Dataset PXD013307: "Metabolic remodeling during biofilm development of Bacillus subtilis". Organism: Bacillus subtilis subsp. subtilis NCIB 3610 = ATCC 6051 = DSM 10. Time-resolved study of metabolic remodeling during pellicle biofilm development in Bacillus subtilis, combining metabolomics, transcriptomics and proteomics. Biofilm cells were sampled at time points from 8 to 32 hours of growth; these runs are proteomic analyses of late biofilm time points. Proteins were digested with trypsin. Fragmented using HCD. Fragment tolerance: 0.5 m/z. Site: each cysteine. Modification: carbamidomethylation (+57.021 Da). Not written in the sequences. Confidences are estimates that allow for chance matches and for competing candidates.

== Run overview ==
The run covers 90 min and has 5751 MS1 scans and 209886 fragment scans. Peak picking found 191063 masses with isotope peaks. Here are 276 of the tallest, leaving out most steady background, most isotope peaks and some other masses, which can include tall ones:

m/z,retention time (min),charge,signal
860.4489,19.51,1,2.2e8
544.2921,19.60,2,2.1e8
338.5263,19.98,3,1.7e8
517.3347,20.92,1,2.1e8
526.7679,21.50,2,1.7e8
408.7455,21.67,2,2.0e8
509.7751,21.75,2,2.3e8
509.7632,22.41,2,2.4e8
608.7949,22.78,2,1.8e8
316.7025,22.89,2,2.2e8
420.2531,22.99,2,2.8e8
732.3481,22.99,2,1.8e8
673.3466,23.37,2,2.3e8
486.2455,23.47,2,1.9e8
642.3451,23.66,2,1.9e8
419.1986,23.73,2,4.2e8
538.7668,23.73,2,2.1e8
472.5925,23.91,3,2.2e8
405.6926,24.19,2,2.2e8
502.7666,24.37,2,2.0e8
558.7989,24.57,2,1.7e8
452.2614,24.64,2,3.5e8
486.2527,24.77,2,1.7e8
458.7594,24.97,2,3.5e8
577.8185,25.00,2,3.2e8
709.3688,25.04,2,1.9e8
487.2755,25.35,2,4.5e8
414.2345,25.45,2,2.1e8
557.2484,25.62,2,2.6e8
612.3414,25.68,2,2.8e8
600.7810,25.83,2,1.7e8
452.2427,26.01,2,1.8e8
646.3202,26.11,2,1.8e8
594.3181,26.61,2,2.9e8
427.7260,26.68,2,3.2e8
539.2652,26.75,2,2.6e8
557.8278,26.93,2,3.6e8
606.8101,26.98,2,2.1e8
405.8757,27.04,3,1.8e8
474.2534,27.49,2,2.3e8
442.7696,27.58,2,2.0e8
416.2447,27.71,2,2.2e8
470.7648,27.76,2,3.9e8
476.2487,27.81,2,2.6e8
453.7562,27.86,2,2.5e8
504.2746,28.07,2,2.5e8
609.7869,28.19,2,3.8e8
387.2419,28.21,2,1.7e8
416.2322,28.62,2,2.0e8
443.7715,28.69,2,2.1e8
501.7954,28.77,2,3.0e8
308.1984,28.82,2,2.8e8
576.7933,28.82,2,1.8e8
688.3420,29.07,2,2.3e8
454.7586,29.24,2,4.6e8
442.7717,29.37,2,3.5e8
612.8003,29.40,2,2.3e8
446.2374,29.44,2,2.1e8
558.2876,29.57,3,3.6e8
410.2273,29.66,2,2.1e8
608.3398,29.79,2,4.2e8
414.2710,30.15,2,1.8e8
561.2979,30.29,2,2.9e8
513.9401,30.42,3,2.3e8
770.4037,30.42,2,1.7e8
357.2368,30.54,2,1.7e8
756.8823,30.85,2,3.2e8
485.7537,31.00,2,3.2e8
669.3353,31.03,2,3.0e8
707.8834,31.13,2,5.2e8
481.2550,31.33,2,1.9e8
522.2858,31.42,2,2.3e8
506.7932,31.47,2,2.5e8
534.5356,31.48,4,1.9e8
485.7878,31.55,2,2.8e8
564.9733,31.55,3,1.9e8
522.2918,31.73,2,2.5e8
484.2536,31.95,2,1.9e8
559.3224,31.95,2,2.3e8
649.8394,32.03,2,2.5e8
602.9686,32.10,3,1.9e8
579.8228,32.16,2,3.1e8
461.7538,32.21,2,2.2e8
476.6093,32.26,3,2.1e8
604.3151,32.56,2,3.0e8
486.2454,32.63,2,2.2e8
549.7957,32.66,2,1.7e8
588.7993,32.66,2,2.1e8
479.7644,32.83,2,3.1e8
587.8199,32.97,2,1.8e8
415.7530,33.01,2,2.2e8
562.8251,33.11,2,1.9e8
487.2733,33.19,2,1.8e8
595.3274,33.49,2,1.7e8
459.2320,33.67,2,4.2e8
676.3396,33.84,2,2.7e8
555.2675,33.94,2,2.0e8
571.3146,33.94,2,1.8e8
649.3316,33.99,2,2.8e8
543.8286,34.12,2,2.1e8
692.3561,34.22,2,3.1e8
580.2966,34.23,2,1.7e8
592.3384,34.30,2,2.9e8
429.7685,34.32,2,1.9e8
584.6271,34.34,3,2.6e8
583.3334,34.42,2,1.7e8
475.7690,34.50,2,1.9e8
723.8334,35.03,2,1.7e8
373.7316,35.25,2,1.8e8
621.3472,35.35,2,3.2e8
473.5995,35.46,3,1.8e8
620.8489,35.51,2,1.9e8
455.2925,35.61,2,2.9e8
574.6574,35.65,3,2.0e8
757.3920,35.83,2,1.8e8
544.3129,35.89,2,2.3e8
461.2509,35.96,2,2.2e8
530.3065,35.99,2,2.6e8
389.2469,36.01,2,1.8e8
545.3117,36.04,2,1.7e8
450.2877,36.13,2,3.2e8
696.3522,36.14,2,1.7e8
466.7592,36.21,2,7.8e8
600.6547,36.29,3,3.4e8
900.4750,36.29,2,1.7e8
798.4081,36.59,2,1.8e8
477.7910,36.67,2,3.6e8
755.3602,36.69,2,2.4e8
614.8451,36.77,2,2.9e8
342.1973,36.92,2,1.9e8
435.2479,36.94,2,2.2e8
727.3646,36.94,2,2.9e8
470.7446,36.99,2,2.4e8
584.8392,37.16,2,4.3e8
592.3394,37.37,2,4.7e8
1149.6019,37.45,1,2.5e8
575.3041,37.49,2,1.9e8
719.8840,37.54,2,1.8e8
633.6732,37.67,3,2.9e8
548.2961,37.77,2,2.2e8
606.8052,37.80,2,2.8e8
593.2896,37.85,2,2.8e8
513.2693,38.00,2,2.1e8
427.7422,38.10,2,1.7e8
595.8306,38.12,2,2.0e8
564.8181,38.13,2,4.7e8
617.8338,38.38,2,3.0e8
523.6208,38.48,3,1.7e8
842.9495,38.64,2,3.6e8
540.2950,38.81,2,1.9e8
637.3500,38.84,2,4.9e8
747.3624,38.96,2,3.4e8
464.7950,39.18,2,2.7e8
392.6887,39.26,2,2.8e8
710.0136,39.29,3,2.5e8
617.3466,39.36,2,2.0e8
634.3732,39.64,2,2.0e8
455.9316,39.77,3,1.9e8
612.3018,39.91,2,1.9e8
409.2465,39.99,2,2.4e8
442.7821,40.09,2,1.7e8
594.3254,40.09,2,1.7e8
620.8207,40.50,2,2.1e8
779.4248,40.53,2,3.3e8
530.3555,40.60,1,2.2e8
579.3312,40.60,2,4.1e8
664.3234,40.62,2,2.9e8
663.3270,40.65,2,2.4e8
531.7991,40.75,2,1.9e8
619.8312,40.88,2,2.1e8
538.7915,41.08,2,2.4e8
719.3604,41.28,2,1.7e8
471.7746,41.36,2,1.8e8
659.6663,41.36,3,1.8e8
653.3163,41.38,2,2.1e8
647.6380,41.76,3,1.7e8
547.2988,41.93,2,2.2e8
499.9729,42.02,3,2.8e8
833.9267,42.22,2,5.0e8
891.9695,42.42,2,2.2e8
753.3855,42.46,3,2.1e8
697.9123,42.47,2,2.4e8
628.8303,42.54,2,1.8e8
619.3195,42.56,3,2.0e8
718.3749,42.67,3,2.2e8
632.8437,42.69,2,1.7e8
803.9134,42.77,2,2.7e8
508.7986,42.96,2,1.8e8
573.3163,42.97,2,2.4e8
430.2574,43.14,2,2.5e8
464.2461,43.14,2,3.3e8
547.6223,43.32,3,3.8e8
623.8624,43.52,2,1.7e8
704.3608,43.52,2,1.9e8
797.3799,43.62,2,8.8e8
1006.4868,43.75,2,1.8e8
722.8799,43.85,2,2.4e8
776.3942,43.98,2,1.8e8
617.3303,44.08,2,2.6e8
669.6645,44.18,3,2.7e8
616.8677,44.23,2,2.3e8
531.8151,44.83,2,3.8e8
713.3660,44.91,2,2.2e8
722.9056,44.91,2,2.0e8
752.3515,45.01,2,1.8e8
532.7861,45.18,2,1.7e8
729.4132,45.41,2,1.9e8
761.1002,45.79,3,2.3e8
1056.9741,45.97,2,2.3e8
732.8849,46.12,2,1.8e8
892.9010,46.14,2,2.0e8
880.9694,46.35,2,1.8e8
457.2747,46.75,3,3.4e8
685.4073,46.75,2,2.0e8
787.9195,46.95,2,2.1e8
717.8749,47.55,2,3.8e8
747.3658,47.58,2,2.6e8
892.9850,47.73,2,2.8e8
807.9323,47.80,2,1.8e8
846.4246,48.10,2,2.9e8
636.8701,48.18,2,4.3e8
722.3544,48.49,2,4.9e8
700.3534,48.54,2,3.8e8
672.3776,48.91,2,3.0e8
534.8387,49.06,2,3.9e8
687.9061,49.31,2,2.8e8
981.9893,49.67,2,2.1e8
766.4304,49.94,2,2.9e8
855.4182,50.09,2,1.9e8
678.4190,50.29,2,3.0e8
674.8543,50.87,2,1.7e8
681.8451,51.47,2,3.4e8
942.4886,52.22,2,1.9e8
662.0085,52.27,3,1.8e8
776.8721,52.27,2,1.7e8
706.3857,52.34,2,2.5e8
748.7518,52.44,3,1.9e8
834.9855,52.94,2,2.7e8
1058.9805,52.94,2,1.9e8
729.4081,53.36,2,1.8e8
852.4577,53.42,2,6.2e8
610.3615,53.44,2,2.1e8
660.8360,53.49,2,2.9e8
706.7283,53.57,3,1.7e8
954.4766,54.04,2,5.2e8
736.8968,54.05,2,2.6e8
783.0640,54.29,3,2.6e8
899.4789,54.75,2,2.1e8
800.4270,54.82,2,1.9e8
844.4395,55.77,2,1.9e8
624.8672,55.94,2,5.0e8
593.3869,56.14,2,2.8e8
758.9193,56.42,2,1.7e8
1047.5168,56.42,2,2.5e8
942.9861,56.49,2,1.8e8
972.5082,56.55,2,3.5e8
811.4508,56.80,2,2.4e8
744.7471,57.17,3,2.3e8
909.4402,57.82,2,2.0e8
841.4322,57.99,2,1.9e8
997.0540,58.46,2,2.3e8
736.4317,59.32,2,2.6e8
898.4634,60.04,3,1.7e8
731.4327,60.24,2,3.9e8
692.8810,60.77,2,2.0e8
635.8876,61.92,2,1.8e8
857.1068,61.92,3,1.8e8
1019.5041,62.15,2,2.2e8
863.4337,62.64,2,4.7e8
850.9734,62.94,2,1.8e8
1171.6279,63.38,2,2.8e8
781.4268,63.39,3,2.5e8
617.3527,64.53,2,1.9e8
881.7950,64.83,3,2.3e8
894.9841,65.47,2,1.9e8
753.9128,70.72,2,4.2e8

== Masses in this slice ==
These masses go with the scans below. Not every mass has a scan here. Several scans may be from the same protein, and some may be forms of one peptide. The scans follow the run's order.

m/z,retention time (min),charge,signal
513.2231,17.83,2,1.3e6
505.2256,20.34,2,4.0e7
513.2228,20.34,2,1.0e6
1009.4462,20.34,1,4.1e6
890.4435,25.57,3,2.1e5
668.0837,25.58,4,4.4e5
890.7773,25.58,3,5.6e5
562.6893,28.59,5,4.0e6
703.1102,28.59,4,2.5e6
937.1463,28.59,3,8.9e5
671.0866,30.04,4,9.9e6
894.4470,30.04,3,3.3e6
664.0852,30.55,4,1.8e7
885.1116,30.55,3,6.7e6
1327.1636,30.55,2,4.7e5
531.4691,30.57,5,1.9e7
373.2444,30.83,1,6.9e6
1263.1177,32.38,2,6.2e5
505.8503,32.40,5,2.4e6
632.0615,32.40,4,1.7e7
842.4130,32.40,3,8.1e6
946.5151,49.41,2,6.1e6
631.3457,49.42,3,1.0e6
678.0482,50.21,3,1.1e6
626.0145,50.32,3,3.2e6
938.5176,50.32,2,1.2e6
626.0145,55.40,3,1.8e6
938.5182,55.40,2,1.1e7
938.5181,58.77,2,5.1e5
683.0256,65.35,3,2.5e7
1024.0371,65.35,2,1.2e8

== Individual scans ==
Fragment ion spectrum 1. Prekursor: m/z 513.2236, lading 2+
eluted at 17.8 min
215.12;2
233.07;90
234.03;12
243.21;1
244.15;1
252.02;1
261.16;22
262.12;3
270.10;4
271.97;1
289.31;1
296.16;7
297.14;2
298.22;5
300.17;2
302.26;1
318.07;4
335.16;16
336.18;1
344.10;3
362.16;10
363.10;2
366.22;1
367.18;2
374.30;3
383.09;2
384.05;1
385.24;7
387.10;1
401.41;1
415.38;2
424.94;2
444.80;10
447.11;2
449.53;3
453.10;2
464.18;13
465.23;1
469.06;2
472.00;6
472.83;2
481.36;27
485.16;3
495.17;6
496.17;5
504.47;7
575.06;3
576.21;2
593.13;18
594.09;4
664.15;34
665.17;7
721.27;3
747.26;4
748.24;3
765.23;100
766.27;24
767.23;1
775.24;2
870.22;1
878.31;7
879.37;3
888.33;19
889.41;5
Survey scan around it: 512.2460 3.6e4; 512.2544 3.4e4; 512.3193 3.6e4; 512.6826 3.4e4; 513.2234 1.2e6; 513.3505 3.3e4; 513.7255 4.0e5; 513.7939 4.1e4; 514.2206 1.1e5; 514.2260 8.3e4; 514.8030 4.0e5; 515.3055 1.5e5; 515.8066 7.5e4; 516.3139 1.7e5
Matches:
  M(ox)ITAEECR: confident, 99%
From: Uncharacterized protein YxbB (yxbB, P46326)
Explained peaks: 335.16: y2, 464.18: y3, 593.13: y4, 664.15: y5, 765.23: y6, 878.31: y7, 261.16: b2, 362.16: b3, 318.07: y2-NH3, 575.06: y4-H2O, 747.26: y6-H2O, 344.10: b3-H2O, 233.07: a2, 363.10: b3 isotope, 465.23: y3 isotope, 594.09: y4 isotope, 665.17: y5 isotope, 766.27: y6 isotope, 879.37: y7 isotope

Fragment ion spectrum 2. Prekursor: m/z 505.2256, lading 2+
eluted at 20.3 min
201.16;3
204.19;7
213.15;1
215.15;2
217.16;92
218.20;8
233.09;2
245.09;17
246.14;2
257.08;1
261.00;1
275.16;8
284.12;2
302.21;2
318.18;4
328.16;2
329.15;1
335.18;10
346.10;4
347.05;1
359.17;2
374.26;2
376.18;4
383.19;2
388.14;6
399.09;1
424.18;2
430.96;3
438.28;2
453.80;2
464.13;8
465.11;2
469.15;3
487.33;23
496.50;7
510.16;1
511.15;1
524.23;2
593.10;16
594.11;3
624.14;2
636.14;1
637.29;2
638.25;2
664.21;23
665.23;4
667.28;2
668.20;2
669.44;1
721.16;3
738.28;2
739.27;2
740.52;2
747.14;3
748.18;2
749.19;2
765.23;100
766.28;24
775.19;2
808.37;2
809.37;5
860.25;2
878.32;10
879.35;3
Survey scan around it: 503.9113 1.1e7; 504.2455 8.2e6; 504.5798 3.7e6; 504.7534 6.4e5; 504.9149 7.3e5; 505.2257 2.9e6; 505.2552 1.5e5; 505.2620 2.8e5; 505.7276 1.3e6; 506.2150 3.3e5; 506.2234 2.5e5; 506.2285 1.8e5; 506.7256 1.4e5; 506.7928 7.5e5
Compared with scan 1, the neutral mass is about 16.00 Da lighter. The peaks in common include scan 1's y2, y3, y4, y5, y6 and y7. Shifted by that mass: scan 1's b2 to 245.09, b3 to 346.10.
Matches:
  MITAEECR: confident, 99%
From: Uncharacterized protein YxbB (yxbB, P46326)
Explained peaks: 335.18: y2, 464.13: y3, 593.10: y4, 664.21: y5, 765.23: y6, 878.32: y7, 245.09: b2, 346.10: b3, 860.25: y7-H2O, 328.16: b3-H2O, 217.16: a2, 465.11: y3 isotope, 594.11: y4 isotope, 665.23: y5 isotope, 766.28: y6 isotope, 879.35: y7 isotope

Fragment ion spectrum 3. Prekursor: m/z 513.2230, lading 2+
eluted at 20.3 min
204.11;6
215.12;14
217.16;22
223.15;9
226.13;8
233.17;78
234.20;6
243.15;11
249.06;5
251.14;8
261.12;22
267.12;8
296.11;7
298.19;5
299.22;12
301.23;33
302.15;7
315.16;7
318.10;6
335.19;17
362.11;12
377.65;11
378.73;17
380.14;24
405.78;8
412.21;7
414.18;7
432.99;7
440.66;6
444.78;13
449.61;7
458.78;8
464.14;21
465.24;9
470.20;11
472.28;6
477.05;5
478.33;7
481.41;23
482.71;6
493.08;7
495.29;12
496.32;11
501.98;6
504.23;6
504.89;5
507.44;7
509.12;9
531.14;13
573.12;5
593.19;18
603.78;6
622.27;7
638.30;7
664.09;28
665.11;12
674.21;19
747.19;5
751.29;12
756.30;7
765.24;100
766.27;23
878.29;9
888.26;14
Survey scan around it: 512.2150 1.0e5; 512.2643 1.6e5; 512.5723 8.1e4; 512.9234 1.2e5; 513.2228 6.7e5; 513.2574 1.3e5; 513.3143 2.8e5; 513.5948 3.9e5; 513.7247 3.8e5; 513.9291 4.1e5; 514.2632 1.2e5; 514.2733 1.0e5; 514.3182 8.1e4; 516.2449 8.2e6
Same precursor as scan 1, but 3 min later. Shared peaks include that scan's b2, b3, y2, y3, y4, y5, y6 and y7.
Matches:
  M(ox)ITAEECR: confident, 99%
From: Uncharacterized protein YxbB (yxbB, P46326)
Explained peaks: 335.19: y2, 464.14: y3, 593.19: y4, 664.09: y5, 765.24: y6, 878.29: y7, 261.12: b2, 362.11: b3, 318.10: y2-NH3, 747.19: y6-H2O, 243.15: b2-H2O, 233.17: a2, 504.23: p-H2O++, 665.11: y5 isotope, 766.27: y6 isotope

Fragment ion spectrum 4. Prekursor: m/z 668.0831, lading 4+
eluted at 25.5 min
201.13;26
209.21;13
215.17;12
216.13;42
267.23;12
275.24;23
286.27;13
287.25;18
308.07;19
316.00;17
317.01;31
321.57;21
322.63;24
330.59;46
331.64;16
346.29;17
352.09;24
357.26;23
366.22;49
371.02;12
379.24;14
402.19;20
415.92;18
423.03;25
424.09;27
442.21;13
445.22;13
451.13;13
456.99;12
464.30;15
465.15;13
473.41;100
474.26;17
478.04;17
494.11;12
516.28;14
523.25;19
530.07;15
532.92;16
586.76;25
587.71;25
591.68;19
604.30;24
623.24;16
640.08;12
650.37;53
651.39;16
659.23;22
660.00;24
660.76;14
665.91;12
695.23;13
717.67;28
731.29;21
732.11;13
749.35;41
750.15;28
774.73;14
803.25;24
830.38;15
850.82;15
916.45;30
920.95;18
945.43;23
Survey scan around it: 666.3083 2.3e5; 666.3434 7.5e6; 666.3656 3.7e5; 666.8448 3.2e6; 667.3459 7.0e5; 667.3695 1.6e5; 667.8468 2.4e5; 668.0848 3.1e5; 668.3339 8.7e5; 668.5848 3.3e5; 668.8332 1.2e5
Matches:
  TNAHVHAVDINPAM(ox)HEIAQEEAKK: confident, 99%
From: Uncharacterized protein YxbB (yxbB, P46326)
Explained peaks: 275.24: y2, 346.29: y3, 604.30: y5, 803.25: y7, 916.45: y8, 749.35: y13++, 216.13: b2, 287.25: b3, 523.25: b5, 330.59: b6++, 731.29: b7, 366.22: b7++, 830.38: b8, 415.92: b8++, 945.43: b9, 473.41: b9++, 586.76: b11++, 424.09: b4 or b12+++

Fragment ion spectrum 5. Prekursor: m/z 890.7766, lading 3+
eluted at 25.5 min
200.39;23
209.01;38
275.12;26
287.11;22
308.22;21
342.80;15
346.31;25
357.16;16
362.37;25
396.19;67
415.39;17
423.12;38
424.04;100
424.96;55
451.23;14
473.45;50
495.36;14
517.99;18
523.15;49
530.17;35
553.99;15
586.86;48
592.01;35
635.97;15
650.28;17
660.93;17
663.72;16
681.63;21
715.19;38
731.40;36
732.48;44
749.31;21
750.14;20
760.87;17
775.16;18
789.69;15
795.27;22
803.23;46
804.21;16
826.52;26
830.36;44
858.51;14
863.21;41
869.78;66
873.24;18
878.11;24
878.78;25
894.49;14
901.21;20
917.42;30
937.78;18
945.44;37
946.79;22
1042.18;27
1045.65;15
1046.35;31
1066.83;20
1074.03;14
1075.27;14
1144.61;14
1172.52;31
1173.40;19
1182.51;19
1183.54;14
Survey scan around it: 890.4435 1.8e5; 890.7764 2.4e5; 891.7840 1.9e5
Matches:
  TNAHVHAVDINPAM(ox)HEIAQEEAKK selected as M+1: confident, 98%
From: Uncharacterized protein YxbB (yxbB, P46326)
Explained peaks: 275.12: y2, 346.31: y3, 732.48: y6, 803.23: y7, 1045.65: y9, 1182.51: y10, 592.01: y10++, 749.31: y13++, 863.21: y15++, 1074.03: y19++, 795.27: y21+++, 287.11: b3, 523.15: b5, 731.40: b7, 830.36: b8, 945.44: b9, 473.45: b9++, 530.17: b10++, 1172.52: b11, 586.86: b11++, 424.04: b4 or b12+++, 804.21: y7 isotope, 1173.40: b11 isotope, 1183.54: y10 isotope

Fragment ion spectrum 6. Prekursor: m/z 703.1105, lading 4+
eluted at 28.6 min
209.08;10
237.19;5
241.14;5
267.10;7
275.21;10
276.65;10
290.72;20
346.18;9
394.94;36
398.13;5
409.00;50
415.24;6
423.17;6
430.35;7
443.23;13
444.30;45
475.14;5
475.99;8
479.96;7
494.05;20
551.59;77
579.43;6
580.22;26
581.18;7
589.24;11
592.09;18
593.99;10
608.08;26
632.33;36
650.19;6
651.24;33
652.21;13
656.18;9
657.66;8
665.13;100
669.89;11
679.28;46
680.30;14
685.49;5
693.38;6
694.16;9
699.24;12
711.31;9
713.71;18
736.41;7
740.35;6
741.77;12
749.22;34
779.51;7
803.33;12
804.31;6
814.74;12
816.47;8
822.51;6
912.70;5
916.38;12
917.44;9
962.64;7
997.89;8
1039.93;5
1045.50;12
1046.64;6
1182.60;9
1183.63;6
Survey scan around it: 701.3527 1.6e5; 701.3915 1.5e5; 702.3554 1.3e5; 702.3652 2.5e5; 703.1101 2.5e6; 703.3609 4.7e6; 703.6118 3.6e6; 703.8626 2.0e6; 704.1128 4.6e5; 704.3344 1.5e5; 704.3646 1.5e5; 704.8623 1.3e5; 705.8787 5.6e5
Against scan 4, this peptide measures about 140.11 Da heavier. The peaks in common include that scan's y2, y3, y7 and y8.
Matches:
  RTNAHVHAVDINPAMHEIAQEEAKK: confident, 99%
From: Uncharacterized protein YxbB (yxbB, P46326)
Explained peaks: 275.21: y2, 346.18: y3, 475.14: y4, 803.33: y7, 916.38: y8, 1045.50: y9, 1182.60: y10, 741.77: y13++, 997.89: y18++, 711.31: y19+++, 443.23: b4, 580.22: b5, 290.72: b5++, 679.28: b6, 409.00: b7++, 444.30: b8++, 551.59: b10++, 608.08: b11++, 665.13: b12++, 713.71: b13++, 749.22: b14++, 814.74: b15++, 589.24: b16+++, 632.33: b17+++, 669.89: b18+++, 1039.93: b19++, 241.14: b2-NH3, 415.24: a4, 581.18: b5 isotope, 680.30: b6 isotope, 804.31: y7 isotope, 1046.64: y9 isotope, 1183.63: y10 isotope

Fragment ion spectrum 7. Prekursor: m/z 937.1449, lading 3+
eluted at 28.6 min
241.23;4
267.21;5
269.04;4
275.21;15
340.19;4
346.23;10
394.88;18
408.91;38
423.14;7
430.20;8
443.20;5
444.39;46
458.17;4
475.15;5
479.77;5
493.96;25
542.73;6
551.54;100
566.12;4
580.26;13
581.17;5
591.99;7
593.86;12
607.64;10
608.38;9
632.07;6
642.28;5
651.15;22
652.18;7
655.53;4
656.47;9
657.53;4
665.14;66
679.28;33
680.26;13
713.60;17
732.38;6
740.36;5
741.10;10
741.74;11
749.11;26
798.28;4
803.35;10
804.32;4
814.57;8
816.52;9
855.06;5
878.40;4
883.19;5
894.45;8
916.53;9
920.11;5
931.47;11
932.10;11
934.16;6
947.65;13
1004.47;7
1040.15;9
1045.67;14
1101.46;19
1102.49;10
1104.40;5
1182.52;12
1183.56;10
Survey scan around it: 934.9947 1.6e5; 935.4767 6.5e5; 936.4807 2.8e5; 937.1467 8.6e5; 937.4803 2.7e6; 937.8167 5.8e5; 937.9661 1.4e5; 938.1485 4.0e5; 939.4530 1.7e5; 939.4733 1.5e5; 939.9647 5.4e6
Same neutral mass as scan 6, at another charge and at about the same time. Recurring here: that scan's b15++, y2, y3, y4, y7, y8, y10 and y13++.
Matches:
  RTNAHVHAVDINPAMHEIAQEEAKK: confident, 99%
From: Uncharacterized protein YxbB (yxbB, P46326)
Explained peaks: 275.21: y2, 346.23: y3, 475.15: y4, 732.38: y6, 803.35: y7, 916.53: y8, 1182.52: y10, 741.74: y13++, 855.06: y15++, 443.20: b4, 580.26: b5, 679.28: b6, 340.19: b6++, 408.91: b7++, 444.39: b8++, 493.96: b9++, 1101.46: b10, 551.54: b10++, 607.64: b11++, 665.14: b12++, 713.60: b13++, 749.11: b14++, 814.57: b15++, 947.65: b17++, 458.17: y4-NH3, 931.47: p-H2O+++, 581.17: b5 isotope, 680.26: b6 isotope, 804.32: y7 isotope, 1102.49: b10 isotope, 1183.56: y10 isotope

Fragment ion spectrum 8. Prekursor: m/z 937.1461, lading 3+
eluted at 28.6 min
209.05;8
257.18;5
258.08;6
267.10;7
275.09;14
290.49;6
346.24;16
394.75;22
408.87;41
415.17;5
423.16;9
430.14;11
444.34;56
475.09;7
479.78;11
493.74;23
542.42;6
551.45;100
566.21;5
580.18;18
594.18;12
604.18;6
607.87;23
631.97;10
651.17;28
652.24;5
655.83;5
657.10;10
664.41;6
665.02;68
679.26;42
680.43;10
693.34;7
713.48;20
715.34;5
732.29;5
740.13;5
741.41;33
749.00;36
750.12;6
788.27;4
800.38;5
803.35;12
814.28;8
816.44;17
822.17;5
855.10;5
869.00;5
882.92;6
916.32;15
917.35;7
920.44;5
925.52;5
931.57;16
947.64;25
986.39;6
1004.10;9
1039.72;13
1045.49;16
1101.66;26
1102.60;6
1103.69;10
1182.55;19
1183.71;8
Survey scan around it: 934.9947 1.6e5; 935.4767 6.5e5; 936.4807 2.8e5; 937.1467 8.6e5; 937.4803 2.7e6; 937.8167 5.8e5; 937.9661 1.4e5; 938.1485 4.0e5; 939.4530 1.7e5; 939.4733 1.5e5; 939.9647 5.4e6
Same neutral mass as scan 6, at another charge and at about the same time. Shared peaks include scan 6's y2, y3, y4, y7, y8, y9, y10 and y13++.
Matches:
  RTNAHVHAVDINPAMHEIAQEEAKK: confident, 99%
From: Uncharacterized protein YxbB (yxbB, P46326)
Explained peaks: 275.09: y2, 346.24: y3, 475.09: y4, 604.18: y5, 732.29: y6, 803.35: y7, 916.32: y8, 1045.49: y9, 1182.55: y10, 741.41: y13++, 855.10: y15++, 580.18: b5, 679.26: b6, 816.44: b7, 408.87: b7++, 444.34: b8++, 986.39: b9, 1101.66: b10, 551.45: b10++, 607.87: b11++, 665.02: b12++, 713.48: b13++, 749.00: b14++, 814.28: b15++, 882.92: b16++, 947.64: b17++, 631.97: b17+++, 1004.10: b18++, 1039.72: b19++, 1103.69: b20++, 257.18: y2-H2O, 715.34: y6-NH3, 655.83: b12-H2O++, 415.17: a4, 493.74: b9++ or b14-H2O+++, 680.43: b6 isotope, 917.35: y8 isotope, 1102.60: b10 isotope, 1183.71: y10 isotope

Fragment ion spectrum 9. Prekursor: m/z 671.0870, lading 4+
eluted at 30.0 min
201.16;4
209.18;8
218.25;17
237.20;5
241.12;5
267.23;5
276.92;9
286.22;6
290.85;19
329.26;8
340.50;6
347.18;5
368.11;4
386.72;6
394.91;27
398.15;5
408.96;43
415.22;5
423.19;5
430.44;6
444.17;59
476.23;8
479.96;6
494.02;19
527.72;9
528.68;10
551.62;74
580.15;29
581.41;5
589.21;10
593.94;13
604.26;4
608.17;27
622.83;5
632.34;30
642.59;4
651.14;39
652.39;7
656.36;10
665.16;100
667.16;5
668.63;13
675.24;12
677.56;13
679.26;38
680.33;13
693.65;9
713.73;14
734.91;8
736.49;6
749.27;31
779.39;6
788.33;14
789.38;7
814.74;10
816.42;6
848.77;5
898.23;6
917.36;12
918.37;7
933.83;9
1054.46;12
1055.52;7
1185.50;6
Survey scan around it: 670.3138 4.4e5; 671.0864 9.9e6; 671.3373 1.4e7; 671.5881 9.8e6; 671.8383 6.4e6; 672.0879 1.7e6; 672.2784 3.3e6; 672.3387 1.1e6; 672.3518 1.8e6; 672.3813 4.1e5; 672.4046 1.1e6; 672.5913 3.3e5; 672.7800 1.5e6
Relative to scan 7, this peptide measures about 128.09 Da lighter. The peaks in common include scan 7's b6, b7++, b8++, b10++, b12++, b13++, b14++ and b15++. Moved by the same mass: scan 7's y3 to 218.25 (y2 here), y4 to 347.18 (y3 here), y6 to 604.26 (y5 here), y7 to 675.24 (y6 here), y8 to 788.33 (y7 here).
Matches:
  RTNAHVHAVDINPAMHEIAQEEAK: confident, 99%
From: Uncharacterized protein YxbB (yxbB, P46326)
Explained peaks: 218.25: y2, 347.18: y3, 476.23: y4, 604.26: y5, 675.24: y6, 788.33: y7, 394.91: y7++, 917.36: y8, 1054.46: y9, 1185.50: y10, 677.56: y12++, 933.83: y17++, 580.15: b5, 290.85: b5++, 679.26: b6, 816.42: b7, 408.96: b7++, 444.17: b8++, 551.62: b10++, 665.16: b12++, 713.73: b13++, 749.27: b14++, 814.74: b15++, 589.21: b16+++, 693.65: b19+++, 241.12: b2-NH3, 527.72: y9++ or y14+++, 680.33: b6 isotope, 789.38: y7 isotope, 918.37: y8 isotope, 1055.52: y9 isotope

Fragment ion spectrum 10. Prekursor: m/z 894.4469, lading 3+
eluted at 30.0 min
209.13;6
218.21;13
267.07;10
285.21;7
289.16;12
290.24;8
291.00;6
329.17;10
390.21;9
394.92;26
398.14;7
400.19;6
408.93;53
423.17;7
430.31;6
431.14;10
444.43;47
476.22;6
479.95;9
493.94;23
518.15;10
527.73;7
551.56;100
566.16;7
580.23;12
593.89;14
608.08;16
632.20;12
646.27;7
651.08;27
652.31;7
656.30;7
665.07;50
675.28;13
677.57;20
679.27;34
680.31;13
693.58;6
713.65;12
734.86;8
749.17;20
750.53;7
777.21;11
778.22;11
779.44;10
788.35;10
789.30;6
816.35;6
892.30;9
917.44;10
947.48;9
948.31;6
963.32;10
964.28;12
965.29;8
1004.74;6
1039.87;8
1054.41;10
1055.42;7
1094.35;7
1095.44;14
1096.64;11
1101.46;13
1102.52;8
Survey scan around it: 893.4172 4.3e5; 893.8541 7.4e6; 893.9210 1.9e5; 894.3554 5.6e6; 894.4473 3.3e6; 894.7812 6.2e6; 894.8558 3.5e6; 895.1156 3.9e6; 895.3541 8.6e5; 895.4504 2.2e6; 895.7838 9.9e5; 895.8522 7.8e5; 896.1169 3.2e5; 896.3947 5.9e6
The same neutral mass as scan 9, at another charge and at about the same time. Shared peaks include that scan's y2, y4, y6, y7, y7++, y8, y9 and y12++.
Matches:
  RTNAHVHAVDINPAMHEIAQEEAK: confident, 99%
From: Uncharacterized protein YxbB (yxbB, P46326)
Explained peaks: 218.21: y2, 476.22: y4, 675.28: y6, 788.35: y7, 394.92: y7++, 917.44: y8, 1054.41: y9, 677.57: y12++, 580.23: b5, 679.27: b6, 816.35: b7, 408.93: b7++, 444.43: b8++, 493.94: b9++, 1101.46: b10, 551.56: b10++, 665.07: b12++, 713.65: b13++, 749.17: b14++, 947.48: b17++, 632.20: b17+++, 329.17: y3-H2O, 680.31: b6 isotope, 789.30: y7 isotope, 1055.42: y9 isotope, 1102.52: b10 isotope

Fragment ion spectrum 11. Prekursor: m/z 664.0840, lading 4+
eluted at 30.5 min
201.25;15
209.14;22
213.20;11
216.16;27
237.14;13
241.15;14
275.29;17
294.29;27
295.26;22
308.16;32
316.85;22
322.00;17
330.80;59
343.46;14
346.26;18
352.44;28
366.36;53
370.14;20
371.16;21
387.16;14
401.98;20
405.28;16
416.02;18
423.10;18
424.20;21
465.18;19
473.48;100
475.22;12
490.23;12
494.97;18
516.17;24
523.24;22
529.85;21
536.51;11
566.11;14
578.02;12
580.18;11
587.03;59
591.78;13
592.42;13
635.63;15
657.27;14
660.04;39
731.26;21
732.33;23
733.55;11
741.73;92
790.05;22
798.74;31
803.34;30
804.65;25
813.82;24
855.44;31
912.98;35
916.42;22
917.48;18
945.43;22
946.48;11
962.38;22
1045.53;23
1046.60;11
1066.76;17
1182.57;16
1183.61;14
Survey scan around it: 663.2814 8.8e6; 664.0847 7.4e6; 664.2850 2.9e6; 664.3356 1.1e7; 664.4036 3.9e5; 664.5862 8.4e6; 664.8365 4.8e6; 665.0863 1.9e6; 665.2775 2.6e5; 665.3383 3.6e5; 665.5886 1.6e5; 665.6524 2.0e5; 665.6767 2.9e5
Relative to scan 4, this peptide measures about 16.00 Da lighter. Shared peaks include scan 4's b7++, b9, b9++, b11++, y2, y3, y7 and y8. Shifted by that mass, divided by the ion's charge: that scan's y13++ to 741.73.
Matches:
  TNAHVHAVDINPAMHEIAQEEAKK: confident, 99%
From: Uncharacterized protein YxbB (yxbB, P46326)
Explained peaks: 275.29: y2, 346.26: y3, 475.22: y4, 732.33: y6, 803.34: y7, 916.42: y8, 1045.53: y9, 1182.57: y10, 591.78: y10++, 657.27: y11++, 741.73: y13++, 798.74: y14++, 216.16: b2, 424.20: b4, 523.24: b5, 330.80: b6++, 731.26: b7, 366.36: b7++, 945.43: b9, 473.48: b9++, 529.85: b10++, 587.03: b11++, 946.48: b9 isotope, 1046.60: y9 isotope, 1183.61: y10 isotope

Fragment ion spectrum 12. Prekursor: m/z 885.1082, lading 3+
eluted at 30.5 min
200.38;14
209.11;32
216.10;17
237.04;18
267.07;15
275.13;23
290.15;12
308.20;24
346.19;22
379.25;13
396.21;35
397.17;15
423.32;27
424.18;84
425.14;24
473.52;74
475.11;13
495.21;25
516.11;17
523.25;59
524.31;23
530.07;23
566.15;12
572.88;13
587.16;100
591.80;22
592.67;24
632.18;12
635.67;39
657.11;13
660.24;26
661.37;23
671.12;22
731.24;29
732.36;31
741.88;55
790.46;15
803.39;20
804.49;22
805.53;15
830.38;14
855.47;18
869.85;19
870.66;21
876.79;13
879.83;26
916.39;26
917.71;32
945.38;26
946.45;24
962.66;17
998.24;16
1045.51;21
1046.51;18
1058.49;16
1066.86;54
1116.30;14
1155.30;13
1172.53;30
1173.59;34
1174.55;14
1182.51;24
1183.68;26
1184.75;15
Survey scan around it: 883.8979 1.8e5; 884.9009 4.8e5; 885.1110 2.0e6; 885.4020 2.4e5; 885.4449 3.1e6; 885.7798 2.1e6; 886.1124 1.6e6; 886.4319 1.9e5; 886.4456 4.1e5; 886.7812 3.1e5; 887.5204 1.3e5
Same neutral mass as scan 11, at another charge and at about the same time. Shared peaks include scan 11's y3, y4, y6, y7, y8, y9, y10 and y10++.
Matches:
  TNAHVHAVDINPAMHEIAQEEAKK: confident, 99%
From: Uncharacterized protein YxbB (yxbB, P46326)
Explained peaks: 275.13: y2, 346.19: y3, 475.11: y4, 732.36: y6, 803.39: y7, 916.39: y8, 1045.51: y9, 1182.51: y10, 591.80: y10++, 216.10: b2, 424.18: b4, 660.24: b6, 731.24: b7, 830.38: b8, 945.38: b9, 473.52: b9++, 1058.49: b10, 1172.53: b11, 869.85: b16++, 523.25: b5 or y9++, 587.16: b11++ or y5-NH3, 425.14: b4 isotope

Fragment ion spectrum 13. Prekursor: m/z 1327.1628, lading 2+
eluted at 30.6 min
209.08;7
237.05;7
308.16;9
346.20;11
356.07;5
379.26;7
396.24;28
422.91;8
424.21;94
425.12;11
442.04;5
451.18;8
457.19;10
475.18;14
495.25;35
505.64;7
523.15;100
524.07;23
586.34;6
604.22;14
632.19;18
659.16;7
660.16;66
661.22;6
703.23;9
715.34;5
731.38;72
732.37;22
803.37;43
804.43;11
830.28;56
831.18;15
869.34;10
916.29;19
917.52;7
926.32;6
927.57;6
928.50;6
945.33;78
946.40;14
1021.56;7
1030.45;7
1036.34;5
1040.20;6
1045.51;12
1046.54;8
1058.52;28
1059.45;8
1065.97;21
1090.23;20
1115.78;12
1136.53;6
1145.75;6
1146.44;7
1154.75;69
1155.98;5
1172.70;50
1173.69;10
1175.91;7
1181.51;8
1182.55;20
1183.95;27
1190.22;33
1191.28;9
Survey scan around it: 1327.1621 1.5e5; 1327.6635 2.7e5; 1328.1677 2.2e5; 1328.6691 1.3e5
Same neutral mass as scan 11, in a different charge state and at about the same time. Recurring here: that scan's b7, b9, y3, y4, y7, y8, y9 and y10.
Matches:
  TNAHVHAVDINPAMHEIAQEEAKK: confident, 99%
From: Uncharacterized protein YxbB (yxbB, P46326)
Explained peaks: 346.20: y3, 475.18: y4, 604.22: y5, 803.37: y7, 916.29: y8, 1045.51: y9, 1182.55: y10, 1065.97: y19++, 1115.78: y20++, 1183.95: y21++, 424.21: b4, 523.15: b5, 660.16: b6, 731.38: b7, 830.28: b8, 945.33: b9, 1058.52: b10, 1172.70: b11, 869.34: b16++, 1090.23: b20++, 1154.75: b21++, 1190.22: b22++, 457.19: y4-H2O, 586.34: y5-H2O, 715.34: y6-NH3, 928.50: b9-NH3, 396.24: a4, 495.25: a5, 632.19: a6, 703.23: a7, 1030.45: a10, 425.12: b4 isotope, 524.07: b5 isotope, 661.22: b6 isotope, 804.43: y7 isotope, 831.18: b8 isotope, 946.40: b9 isotope, 1046.54: y9 isotope, 1059.45: b10 isotope, 1173.69: b11 isotope

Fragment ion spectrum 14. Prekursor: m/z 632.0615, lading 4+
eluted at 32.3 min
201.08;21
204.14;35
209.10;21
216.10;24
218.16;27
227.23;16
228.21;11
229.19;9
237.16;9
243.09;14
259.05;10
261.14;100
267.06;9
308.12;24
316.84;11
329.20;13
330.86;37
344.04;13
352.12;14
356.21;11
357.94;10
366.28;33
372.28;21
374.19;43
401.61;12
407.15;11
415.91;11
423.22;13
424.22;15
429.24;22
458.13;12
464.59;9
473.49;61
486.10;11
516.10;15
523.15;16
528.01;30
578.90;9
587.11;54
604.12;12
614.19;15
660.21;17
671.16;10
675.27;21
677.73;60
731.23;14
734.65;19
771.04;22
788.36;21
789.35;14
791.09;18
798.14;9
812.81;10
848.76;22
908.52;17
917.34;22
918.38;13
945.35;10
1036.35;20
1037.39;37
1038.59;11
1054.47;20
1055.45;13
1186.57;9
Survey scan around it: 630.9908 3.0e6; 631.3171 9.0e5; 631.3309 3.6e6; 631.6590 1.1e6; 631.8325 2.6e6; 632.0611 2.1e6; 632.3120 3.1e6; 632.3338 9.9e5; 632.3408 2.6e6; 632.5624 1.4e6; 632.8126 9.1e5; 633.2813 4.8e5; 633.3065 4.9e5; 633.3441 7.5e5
Against scan 12, the neutral mass is about 128.09 Da lighter. Recurring here: that scan's b2, b4, b6, b7, b9 and b9++. Moved by the same mass: scan 12's y3 to 218.16 (y2 here), y6 to 604.12 (y5 here), y7 to 675.27 (y6 here), y8 to 788.36 (y7 here), y9 to 917.34 (y8 here).
Matches:
  TNAHVHAVDINPAMHEIAQEEAK: confident, 99%
From: Uncharacterized protein YxbB (yxbB, P46326)
Explained peaks: 218.16: y2, 604.12: y5, 675.27: y6, 788.36: y7, 917.34: y8, 1054.47: y9, 677.73: y12++, 734.65: y13++, 791.09: y14++, 216.10: b2, 424.22: b4, 523.15: b5, 660.21: b6, 330.86: b6++, 731.23: b7, 366.28: b7++, 415.91: b8++, 945.35: b9, 473.49: b9++, 587.11: b11++, 201.08: y2-NH3, 407.15: b4-NH3, 259.05: a3, 528.01: y9++ or y14+++, 789.35: y7 isotope, 918.38: y8 isotope, 1055.45: y9 isotope

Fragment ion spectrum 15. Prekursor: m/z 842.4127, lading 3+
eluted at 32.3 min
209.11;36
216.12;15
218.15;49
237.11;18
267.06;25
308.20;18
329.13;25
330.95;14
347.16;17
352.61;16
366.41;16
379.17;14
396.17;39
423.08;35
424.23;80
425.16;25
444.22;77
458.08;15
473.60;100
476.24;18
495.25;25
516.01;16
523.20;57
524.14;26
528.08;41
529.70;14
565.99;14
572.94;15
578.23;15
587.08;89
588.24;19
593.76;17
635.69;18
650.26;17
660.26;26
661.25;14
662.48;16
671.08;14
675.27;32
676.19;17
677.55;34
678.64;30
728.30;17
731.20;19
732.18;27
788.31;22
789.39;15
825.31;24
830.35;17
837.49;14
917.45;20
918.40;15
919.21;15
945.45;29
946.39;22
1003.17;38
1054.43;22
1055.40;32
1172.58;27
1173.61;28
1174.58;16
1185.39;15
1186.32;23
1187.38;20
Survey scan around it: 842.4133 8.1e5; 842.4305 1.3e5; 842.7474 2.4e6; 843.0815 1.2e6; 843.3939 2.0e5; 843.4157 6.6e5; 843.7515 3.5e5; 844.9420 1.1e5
The same neutral mass as scan 14, in a different charge state and at about the same time. The peaks in common include that scan's b9, b9++, b11++, y2, y6, y8, y9 and y12++.
Matches:
  TNAHVHAVDINPAMHEIAQEEAK: confident, 99%
From: Uncharacterized protein YxbB (yxbB, P46326)
Explained peaks: 218.15: y2, 347.16: y3, 476.24: y4, 675.27: y6, 917.45: y8, 1054.43: y9, 677.55: y12++, 216.12: b2, 424.23: b4, 523.20: b5, 660.26: b6, 330.95: b6++, 366.41: b7++, 830.35: b8, 945.45: b9, 473.60: b9++, 529.70: b10++, 1172.58: b11, 587.08: b11++, 671.08: b13++, 329.13: y3-H2O, 495.25: a5, 528.08: y9++ or y14+++, 425.16: b4 isotope, 524.14: b5 isotope, 661.25: b6 isotope, 676.19: y6 isotope, 946.39: b9 isotope

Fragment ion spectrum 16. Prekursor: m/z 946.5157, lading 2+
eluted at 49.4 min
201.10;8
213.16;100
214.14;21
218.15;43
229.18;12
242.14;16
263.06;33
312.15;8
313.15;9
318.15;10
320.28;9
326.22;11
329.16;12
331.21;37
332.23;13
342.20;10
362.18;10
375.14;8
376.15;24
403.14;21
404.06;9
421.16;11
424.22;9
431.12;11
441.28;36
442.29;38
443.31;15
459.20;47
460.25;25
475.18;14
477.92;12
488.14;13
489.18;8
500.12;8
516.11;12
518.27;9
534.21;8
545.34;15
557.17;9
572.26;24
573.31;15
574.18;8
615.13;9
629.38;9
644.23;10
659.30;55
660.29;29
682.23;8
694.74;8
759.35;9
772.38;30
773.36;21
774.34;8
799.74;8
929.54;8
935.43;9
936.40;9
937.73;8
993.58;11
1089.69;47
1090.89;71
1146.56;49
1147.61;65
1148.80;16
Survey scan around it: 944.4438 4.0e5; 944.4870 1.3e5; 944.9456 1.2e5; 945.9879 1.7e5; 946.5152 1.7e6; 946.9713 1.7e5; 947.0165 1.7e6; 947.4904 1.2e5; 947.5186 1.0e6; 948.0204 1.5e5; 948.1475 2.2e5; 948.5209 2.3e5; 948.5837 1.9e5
Matches:
  VIIDM(ox)GTGPGYLSIQLAK: confident, 99%
From: Uncharacterized protein YxbB (yxbB, P46326)
Explained peaks: 218.15: y2, 331.21: y3, 459.20: y4, 572.26: y5, 659.30: y6, 772.38: y7, 935.43: y8, 1089.69: y10, 545.34: y10++, 1146.56: y11, 213.16: b2, 326.22: b3, 441.28: b4, 201.10: y2-NH3, 313.15: y3-H2O, 929.54: a10, 937.73: p-H2O++, 660.29: y6 isotope

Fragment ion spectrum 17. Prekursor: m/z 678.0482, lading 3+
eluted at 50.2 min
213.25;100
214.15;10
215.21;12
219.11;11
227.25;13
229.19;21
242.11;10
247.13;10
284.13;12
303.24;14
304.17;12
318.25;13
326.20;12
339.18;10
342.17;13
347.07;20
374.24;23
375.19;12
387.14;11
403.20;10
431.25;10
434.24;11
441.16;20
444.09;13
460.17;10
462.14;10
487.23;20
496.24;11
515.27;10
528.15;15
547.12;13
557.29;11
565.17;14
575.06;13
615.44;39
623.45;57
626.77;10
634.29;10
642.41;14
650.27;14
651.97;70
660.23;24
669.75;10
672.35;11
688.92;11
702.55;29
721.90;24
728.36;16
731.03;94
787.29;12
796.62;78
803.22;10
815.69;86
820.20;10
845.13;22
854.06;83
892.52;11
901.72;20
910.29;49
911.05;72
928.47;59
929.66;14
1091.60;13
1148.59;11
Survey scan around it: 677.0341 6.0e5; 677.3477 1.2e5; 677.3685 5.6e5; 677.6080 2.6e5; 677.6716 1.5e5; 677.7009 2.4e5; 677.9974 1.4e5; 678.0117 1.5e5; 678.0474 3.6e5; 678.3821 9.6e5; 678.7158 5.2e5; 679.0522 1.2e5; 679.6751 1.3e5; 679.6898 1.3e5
Relative to scan 16, the neutral mass is about 140.11 Da heavier. The peaks in common include scan 16's b2, b3 and b4.
Matches:
  VIIDMGTGPGYLSIQLAKR: confident, 99%
From: Uncharacterized protein YxbB (yxbB, P46326)
Explained peaks: 303.24: y2, 374.24: y3, 487.23: y4, 615.44: y5, 728.36: y6, 815.69: y7, 928.47: y8, 1091.60: y9, 1148.59: y10, 575.06: y10++, 623.45: y11++, 651.97: y12++, 702.55: y13++, 731.03: y14++, 796.62: y15++, 854.06: y16++, 910.29: y17++, 213.25: b2, 326.20: b3, 441.16: b4, 787.29: b8, 672.35: p-H2O+++

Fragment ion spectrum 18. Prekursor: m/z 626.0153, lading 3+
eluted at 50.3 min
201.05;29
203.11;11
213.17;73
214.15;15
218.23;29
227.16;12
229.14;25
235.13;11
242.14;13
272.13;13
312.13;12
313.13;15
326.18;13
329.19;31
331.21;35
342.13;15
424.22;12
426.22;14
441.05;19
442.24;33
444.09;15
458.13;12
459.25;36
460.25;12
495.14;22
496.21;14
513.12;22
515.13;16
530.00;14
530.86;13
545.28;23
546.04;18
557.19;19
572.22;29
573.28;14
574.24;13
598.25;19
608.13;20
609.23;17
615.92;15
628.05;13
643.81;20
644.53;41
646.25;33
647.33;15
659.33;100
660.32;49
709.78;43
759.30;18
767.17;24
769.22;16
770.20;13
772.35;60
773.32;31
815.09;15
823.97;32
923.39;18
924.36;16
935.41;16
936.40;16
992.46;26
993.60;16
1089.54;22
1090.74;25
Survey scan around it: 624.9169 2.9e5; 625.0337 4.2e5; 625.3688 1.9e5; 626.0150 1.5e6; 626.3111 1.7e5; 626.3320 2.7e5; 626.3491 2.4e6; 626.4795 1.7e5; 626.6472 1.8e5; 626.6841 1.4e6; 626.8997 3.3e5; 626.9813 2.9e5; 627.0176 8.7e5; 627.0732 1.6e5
Relative to scan 16, this peptide measures about 15.99 Da lighter. Recurring here: that scan's b3, y3, y4, y6, y7, y8, y10 and y10++.
Matches:
  VIIDMGTGPGYLSIQLAK: confident, 99%
From: Uncharacterized protein YxbB (yxbB, P46326)
Explained peaks: 331.21: y3, 459.25: y4, 659.33: y6, 772.35: y7, 935.41: y8, 992.46: y9, 1089.54: y10, 545.28: y10++, 213.17: b2, 326.18: b3, 709.78: b14++, 201.05: y2-NH3, 313.13: y3-H2O, 923.39: b10-H2O, 759.30: a8, 572.22: b5 or y5, 643.81: b13-H2O++ or y13-H2O++, 460.25: y4 isotope, 660.32: y6 isotope, 993.60: y9 isotope

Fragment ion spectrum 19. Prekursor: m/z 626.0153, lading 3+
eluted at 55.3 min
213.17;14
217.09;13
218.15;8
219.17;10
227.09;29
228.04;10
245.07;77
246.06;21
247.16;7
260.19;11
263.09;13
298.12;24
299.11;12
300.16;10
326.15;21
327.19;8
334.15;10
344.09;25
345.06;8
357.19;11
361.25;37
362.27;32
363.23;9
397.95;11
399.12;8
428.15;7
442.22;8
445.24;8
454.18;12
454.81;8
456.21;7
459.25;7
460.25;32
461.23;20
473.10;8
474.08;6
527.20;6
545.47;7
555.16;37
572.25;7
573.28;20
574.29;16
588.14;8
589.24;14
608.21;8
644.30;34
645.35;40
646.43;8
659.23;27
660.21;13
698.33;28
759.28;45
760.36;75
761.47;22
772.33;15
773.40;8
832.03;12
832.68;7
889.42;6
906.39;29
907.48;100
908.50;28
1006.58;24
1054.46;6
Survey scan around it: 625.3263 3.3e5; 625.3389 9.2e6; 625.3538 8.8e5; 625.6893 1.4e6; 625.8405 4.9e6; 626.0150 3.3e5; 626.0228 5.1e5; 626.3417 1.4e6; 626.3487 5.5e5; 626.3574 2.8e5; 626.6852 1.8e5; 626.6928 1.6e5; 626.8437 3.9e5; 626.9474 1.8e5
The same precursor as scan 18, but 5 min later. The peaks in common include that scan's b2, b3, y4, y6, y7 and y10++.
Matches:
  VIIDMGTGPGYLSIQLAK: confident, 99%
From: Uncharacterized protein YxbB (yxbB, P46326)
Explained peaks: 459.25: y4, 659.23: y6, 772.33: y7, 545.47: y10++, 832.68: y16++, 213.17: b2, 326.15: b3, 442.22: y4-NH3, 298.12: a3, 660.21: y6 isotope

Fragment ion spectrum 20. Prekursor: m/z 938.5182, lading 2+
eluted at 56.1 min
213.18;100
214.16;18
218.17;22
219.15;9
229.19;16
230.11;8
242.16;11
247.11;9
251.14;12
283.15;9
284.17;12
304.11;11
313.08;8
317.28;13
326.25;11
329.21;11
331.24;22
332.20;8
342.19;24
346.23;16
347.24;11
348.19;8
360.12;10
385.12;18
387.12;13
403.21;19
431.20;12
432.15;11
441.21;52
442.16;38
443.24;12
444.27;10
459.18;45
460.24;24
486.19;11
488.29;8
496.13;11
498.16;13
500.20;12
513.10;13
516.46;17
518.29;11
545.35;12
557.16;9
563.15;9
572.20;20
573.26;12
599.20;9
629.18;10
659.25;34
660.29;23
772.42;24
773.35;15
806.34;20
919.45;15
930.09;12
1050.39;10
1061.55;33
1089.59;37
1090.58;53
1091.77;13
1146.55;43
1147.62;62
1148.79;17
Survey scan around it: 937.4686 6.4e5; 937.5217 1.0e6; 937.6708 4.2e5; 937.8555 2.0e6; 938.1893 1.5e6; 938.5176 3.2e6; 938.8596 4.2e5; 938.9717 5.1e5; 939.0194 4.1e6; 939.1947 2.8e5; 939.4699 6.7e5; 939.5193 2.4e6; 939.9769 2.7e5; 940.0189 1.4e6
Same neutral mass as scan 18, in a different charge state, but 6 min later. Shared peaks include scan 18's b2, b3, y3, y4, y6, y7, y10 and y10++.
Matches:
  VIIDMGTGPGYLSIQLAK: confident, 99%
From: Uncharacterized protein YxbB (yxbB, P46326)
Explained peaks: 218.17: y2, 331.24: y3, 459.18: y4, 659.25: y6, 772.42: y7, 1089.59: y10, 545.35: y10++, 1146.55: y11, 213.18: b2, 326.25: b3, 441.21: b4, 629.18: b6, 313.08: y3-H2O, 572.20: b5 or y5, 773.35: y7 isotope

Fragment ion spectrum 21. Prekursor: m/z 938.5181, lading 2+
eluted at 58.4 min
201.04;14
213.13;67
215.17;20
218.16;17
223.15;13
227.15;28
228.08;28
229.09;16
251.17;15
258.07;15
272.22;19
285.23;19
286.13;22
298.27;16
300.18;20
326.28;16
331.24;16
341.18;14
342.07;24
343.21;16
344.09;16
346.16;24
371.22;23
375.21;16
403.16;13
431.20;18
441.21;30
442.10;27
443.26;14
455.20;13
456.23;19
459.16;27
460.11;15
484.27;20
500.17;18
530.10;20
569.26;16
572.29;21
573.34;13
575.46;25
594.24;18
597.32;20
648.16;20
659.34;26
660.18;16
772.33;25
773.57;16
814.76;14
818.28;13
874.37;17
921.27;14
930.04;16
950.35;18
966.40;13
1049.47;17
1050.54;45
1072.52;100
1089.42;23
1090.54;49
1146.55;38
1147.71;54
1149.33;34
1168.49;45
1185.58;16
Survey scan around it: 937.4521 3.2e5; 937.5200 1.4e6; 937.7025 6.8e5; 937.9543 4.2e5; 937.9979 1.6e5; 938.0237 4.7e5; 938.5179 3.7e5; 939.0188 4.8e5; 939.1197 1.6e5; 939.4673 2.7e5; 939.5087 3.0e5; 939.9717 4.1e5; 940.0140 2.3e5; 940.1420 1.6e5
Same precursor as scan 20, but 2 min later. Recurring here: that scan's b4, y2, y3, y4, y6, y7, y10 and y11.
Matches:
  VIIDMGTGPGYLSIQLAK: confident, 99%
From: Uncharacterized protein YxbB (yxbB, P46326)
Explained peaks: 218.16: y2, 331.24: y3, 459.16: y4, 659.34: y6, 772.33: y7, 1089.42: y10, 1146.55: y11, 213.13: b2, 326.28: b3, 441.21: b4, 201.04: y2-NH3, 1072.52: y10-NH3, 298.27: a3, 572.29: y5 or b5

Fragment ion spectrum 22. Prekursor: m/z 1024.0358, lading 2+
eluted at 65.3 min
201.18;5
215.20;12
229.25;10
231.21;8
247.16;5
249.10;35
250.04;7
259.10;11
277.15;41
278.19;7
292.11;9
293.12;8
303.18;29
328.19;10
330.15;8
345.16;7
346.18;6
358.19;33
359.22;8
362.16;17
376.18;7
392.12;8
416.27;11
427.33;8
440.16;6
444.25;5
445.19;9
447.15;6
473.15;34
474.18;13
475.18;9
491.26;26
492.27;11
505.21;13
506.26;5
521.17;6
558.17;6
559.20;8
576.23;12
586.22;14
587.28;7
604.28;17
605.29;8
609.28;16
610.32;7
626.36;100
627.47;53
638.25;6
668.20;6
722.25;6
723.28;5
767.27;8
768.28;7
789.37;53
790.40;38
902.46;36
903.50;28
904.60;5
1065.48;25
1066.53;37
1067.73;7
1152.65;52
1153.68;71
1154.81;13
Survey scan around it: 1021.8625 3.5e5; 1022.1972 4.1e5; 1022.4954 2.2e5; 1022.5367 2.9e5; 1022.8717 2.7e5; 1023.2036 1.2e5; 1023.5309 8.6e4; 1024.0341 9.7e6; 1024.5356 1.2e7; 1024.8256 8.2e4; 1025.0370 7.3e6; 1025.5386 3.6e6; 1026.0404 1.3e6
Matches:
  EFVDLYQSYLYPLLGAR: confident, 99%
From: Uncharacterized protein YxbB (yxbB, P46326)
Explained peaks: 303.18: y3, 416.27: y4, 626.36: y6, 789.37: y7, 902.46: y8, 1065.48: y9, 1152.65: y10, 277.15: b2, 376.18: b3, 491.26: b4, 604.28: b5, 767.27: b6, 609.28: y6-NH3, 259.10: b2-H2O, 358.19: b3-H2O, 473.15: b4-H2O, 586.22: b5-H2O, 249.10: a2, 576.23: a5, 359.22: b3-H2O isotope, 474.18: b4-H2O isotope, 492.27: b4 isotope, 605.29: b5 isotope, 610.32: y6-NH3 isotope, 627.47: y6 isotope

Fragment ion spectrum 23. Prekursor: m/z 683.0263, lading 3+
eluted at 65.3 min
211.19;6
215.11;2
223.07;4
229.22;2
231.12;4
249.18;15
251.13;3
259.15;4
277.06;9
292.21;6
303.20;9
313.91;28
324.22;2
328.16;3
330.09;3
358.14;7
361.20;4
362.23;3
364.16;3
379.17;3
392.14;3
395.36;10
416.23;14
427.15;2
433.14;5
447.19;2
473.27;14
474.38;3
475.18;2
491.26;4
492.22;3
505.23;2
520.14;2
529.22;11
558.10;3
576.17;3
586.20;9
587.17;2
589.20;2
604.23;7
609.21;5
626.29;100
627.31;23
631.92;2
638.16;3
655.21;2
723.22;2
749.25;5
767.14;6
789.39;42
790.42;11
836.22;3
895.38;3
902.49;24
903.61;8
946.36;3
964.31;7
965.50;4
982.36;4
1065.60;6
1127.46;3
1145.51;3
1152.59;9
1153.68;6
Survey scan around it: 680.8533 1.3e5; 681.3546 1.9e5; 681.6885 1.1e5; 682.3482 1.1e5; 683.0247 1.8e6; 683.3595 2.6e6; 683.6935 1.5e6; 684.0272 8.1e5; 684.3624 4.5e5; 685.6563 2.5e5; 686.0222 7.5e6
Same neutral mass as scan 22, in a different charge state and at about the same time. Shared peaks include that scan's b5, y3, y4, y6, y7, y8, y9 and y10.
Matches:
  EFVDLYQSYLYPLLGAR: confident, 99%
From: Uncharacterized protein YxbB (yxbB, P46326)
Explained peaks: 303.20: y3, 416.23: y4, 529.22: y5, 626.29: y6, 313.91: y6++, 789.39: y7, 395.36: y7++, 902.49: y8, 1065.60: y9, 1152.59: y10, 277.06: b2, 491.26: b4, 604.23: b5, 895.38: b7, 982.36: b8, 1145.51: b9, 358.14: b3-H2O, 473.27: b4-H2O, 586.20: b5-H2O, 749.25: b6-H2O, 1127.46: b9-H2O, 249.18: a2, 474.38: b4-H2O isotope, 587.17: b5-H2O isotope, 627.31: y6 isotope, 790.42: y7 isotope, 903.61: y8 isotope, 1153.68: y10 isotope

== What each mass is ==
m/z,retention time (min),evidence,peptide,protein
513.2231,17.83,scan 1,M(ox)ITAEECR,yxbB
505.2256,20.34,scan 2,MITAEECR,yxbB
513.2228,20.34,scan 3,M(ox)ITAEECR,yxbB
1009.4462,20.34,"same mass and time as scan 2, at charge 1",MITAEECR,yxbB
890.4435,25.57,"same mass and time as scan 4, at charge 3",TNAHVHAVDINPAM(ox)HEIAQEEAKK,yxbB
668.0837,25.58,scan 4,TNAHVHAVDINPAM(ox)HEIAQEEAKK,yxbB
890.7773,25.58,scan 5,TNAHVHAVDINPAM(ox)HEIAQEEAKK selected as M+1,yxbB
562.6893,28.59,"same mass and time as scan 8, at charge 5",RTNAHVHAVDINPAMHEIAQEEAKK,yxbB
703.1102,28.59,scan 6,RTNAHVHAVDINPAMHEIAQEEAKK,yxbB
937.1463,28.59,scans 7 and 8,RTNAHVHAVDINPAMHEIAQEEAKK,yxbB
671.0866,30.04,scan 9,RTNAHVHAVDINPAMHEIAQEEAK,yxbB
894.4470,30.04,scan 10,RTNAHVHAVDINPAMHEIAQEEAK,yxbB
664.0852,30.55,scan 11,TNAHVHAVDINPAMHEIAQEEAKK,yxbB
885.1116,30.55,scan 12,TNAHVHAVDINPAMHEIAQEEAKK,yxbB
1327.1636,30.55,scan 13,TNAHVHAVDINPAMHEIAQEEAKK,yxbB
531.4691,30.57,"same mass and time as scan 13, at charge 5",TNAHVHAVDINPAMHEIAQEEAKK,yxbB
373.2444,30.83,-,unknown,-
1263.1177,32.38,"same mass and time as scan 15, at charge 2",TNAHVHAVDINPAMHEIAQEEAK,yxbB
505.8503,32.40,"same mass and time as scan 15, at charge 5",TNAHVHAVDINPAMHEIAQEEAK,yxbB
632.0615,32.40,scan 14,TNAHVHAVDINPAMHEIAQEEAK,yxbB
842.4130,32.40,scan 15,TNAHVHAVDINPAMHEIAQEEAK,yxbB
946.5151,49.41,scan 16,VIIDM(ox)GTGPGYLSIQLAK,yxbB
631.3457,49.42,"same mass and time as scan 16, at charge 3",VIIDM(ox)GTGPGYLSIQLAK,yxbB
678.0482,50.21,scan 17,VIIDMGTGPGYLSIQLAKR,yxbB
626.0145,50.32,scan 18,VIIDMGTGPGYLSIQLAK,yxbB
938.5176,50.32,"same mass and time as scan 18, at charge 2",VIIDMGTGPGYLSIQLAK,yxbB
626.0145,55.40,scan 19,VIIDMGTGPGYLSIQLAK,yxbB
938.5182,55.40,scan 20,VIIDMGTGPGYLSIQLAK,yxbB
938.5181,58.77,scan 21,VIIDMGTGPGYLSIQLAK,yxbB
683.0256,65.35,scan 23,EFVDLYQSYLYPLLGAR,yxbB
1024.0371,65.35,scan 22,EFVDLYQSYLYPLLGAR,yxbB

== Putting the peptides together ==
- Scans 1, 2, 3, 4, 5, 6, 7, 8, 9, 10, 11, 12, 13, 14, 15, 16, 17, 18, 19, 20, 21, 22 and 23: 8 peptides of Uncharacterized protein YxbB (yxbB, P46326). These scans cover residues 1-8, 12-28 and 39-81 of its 244 residues.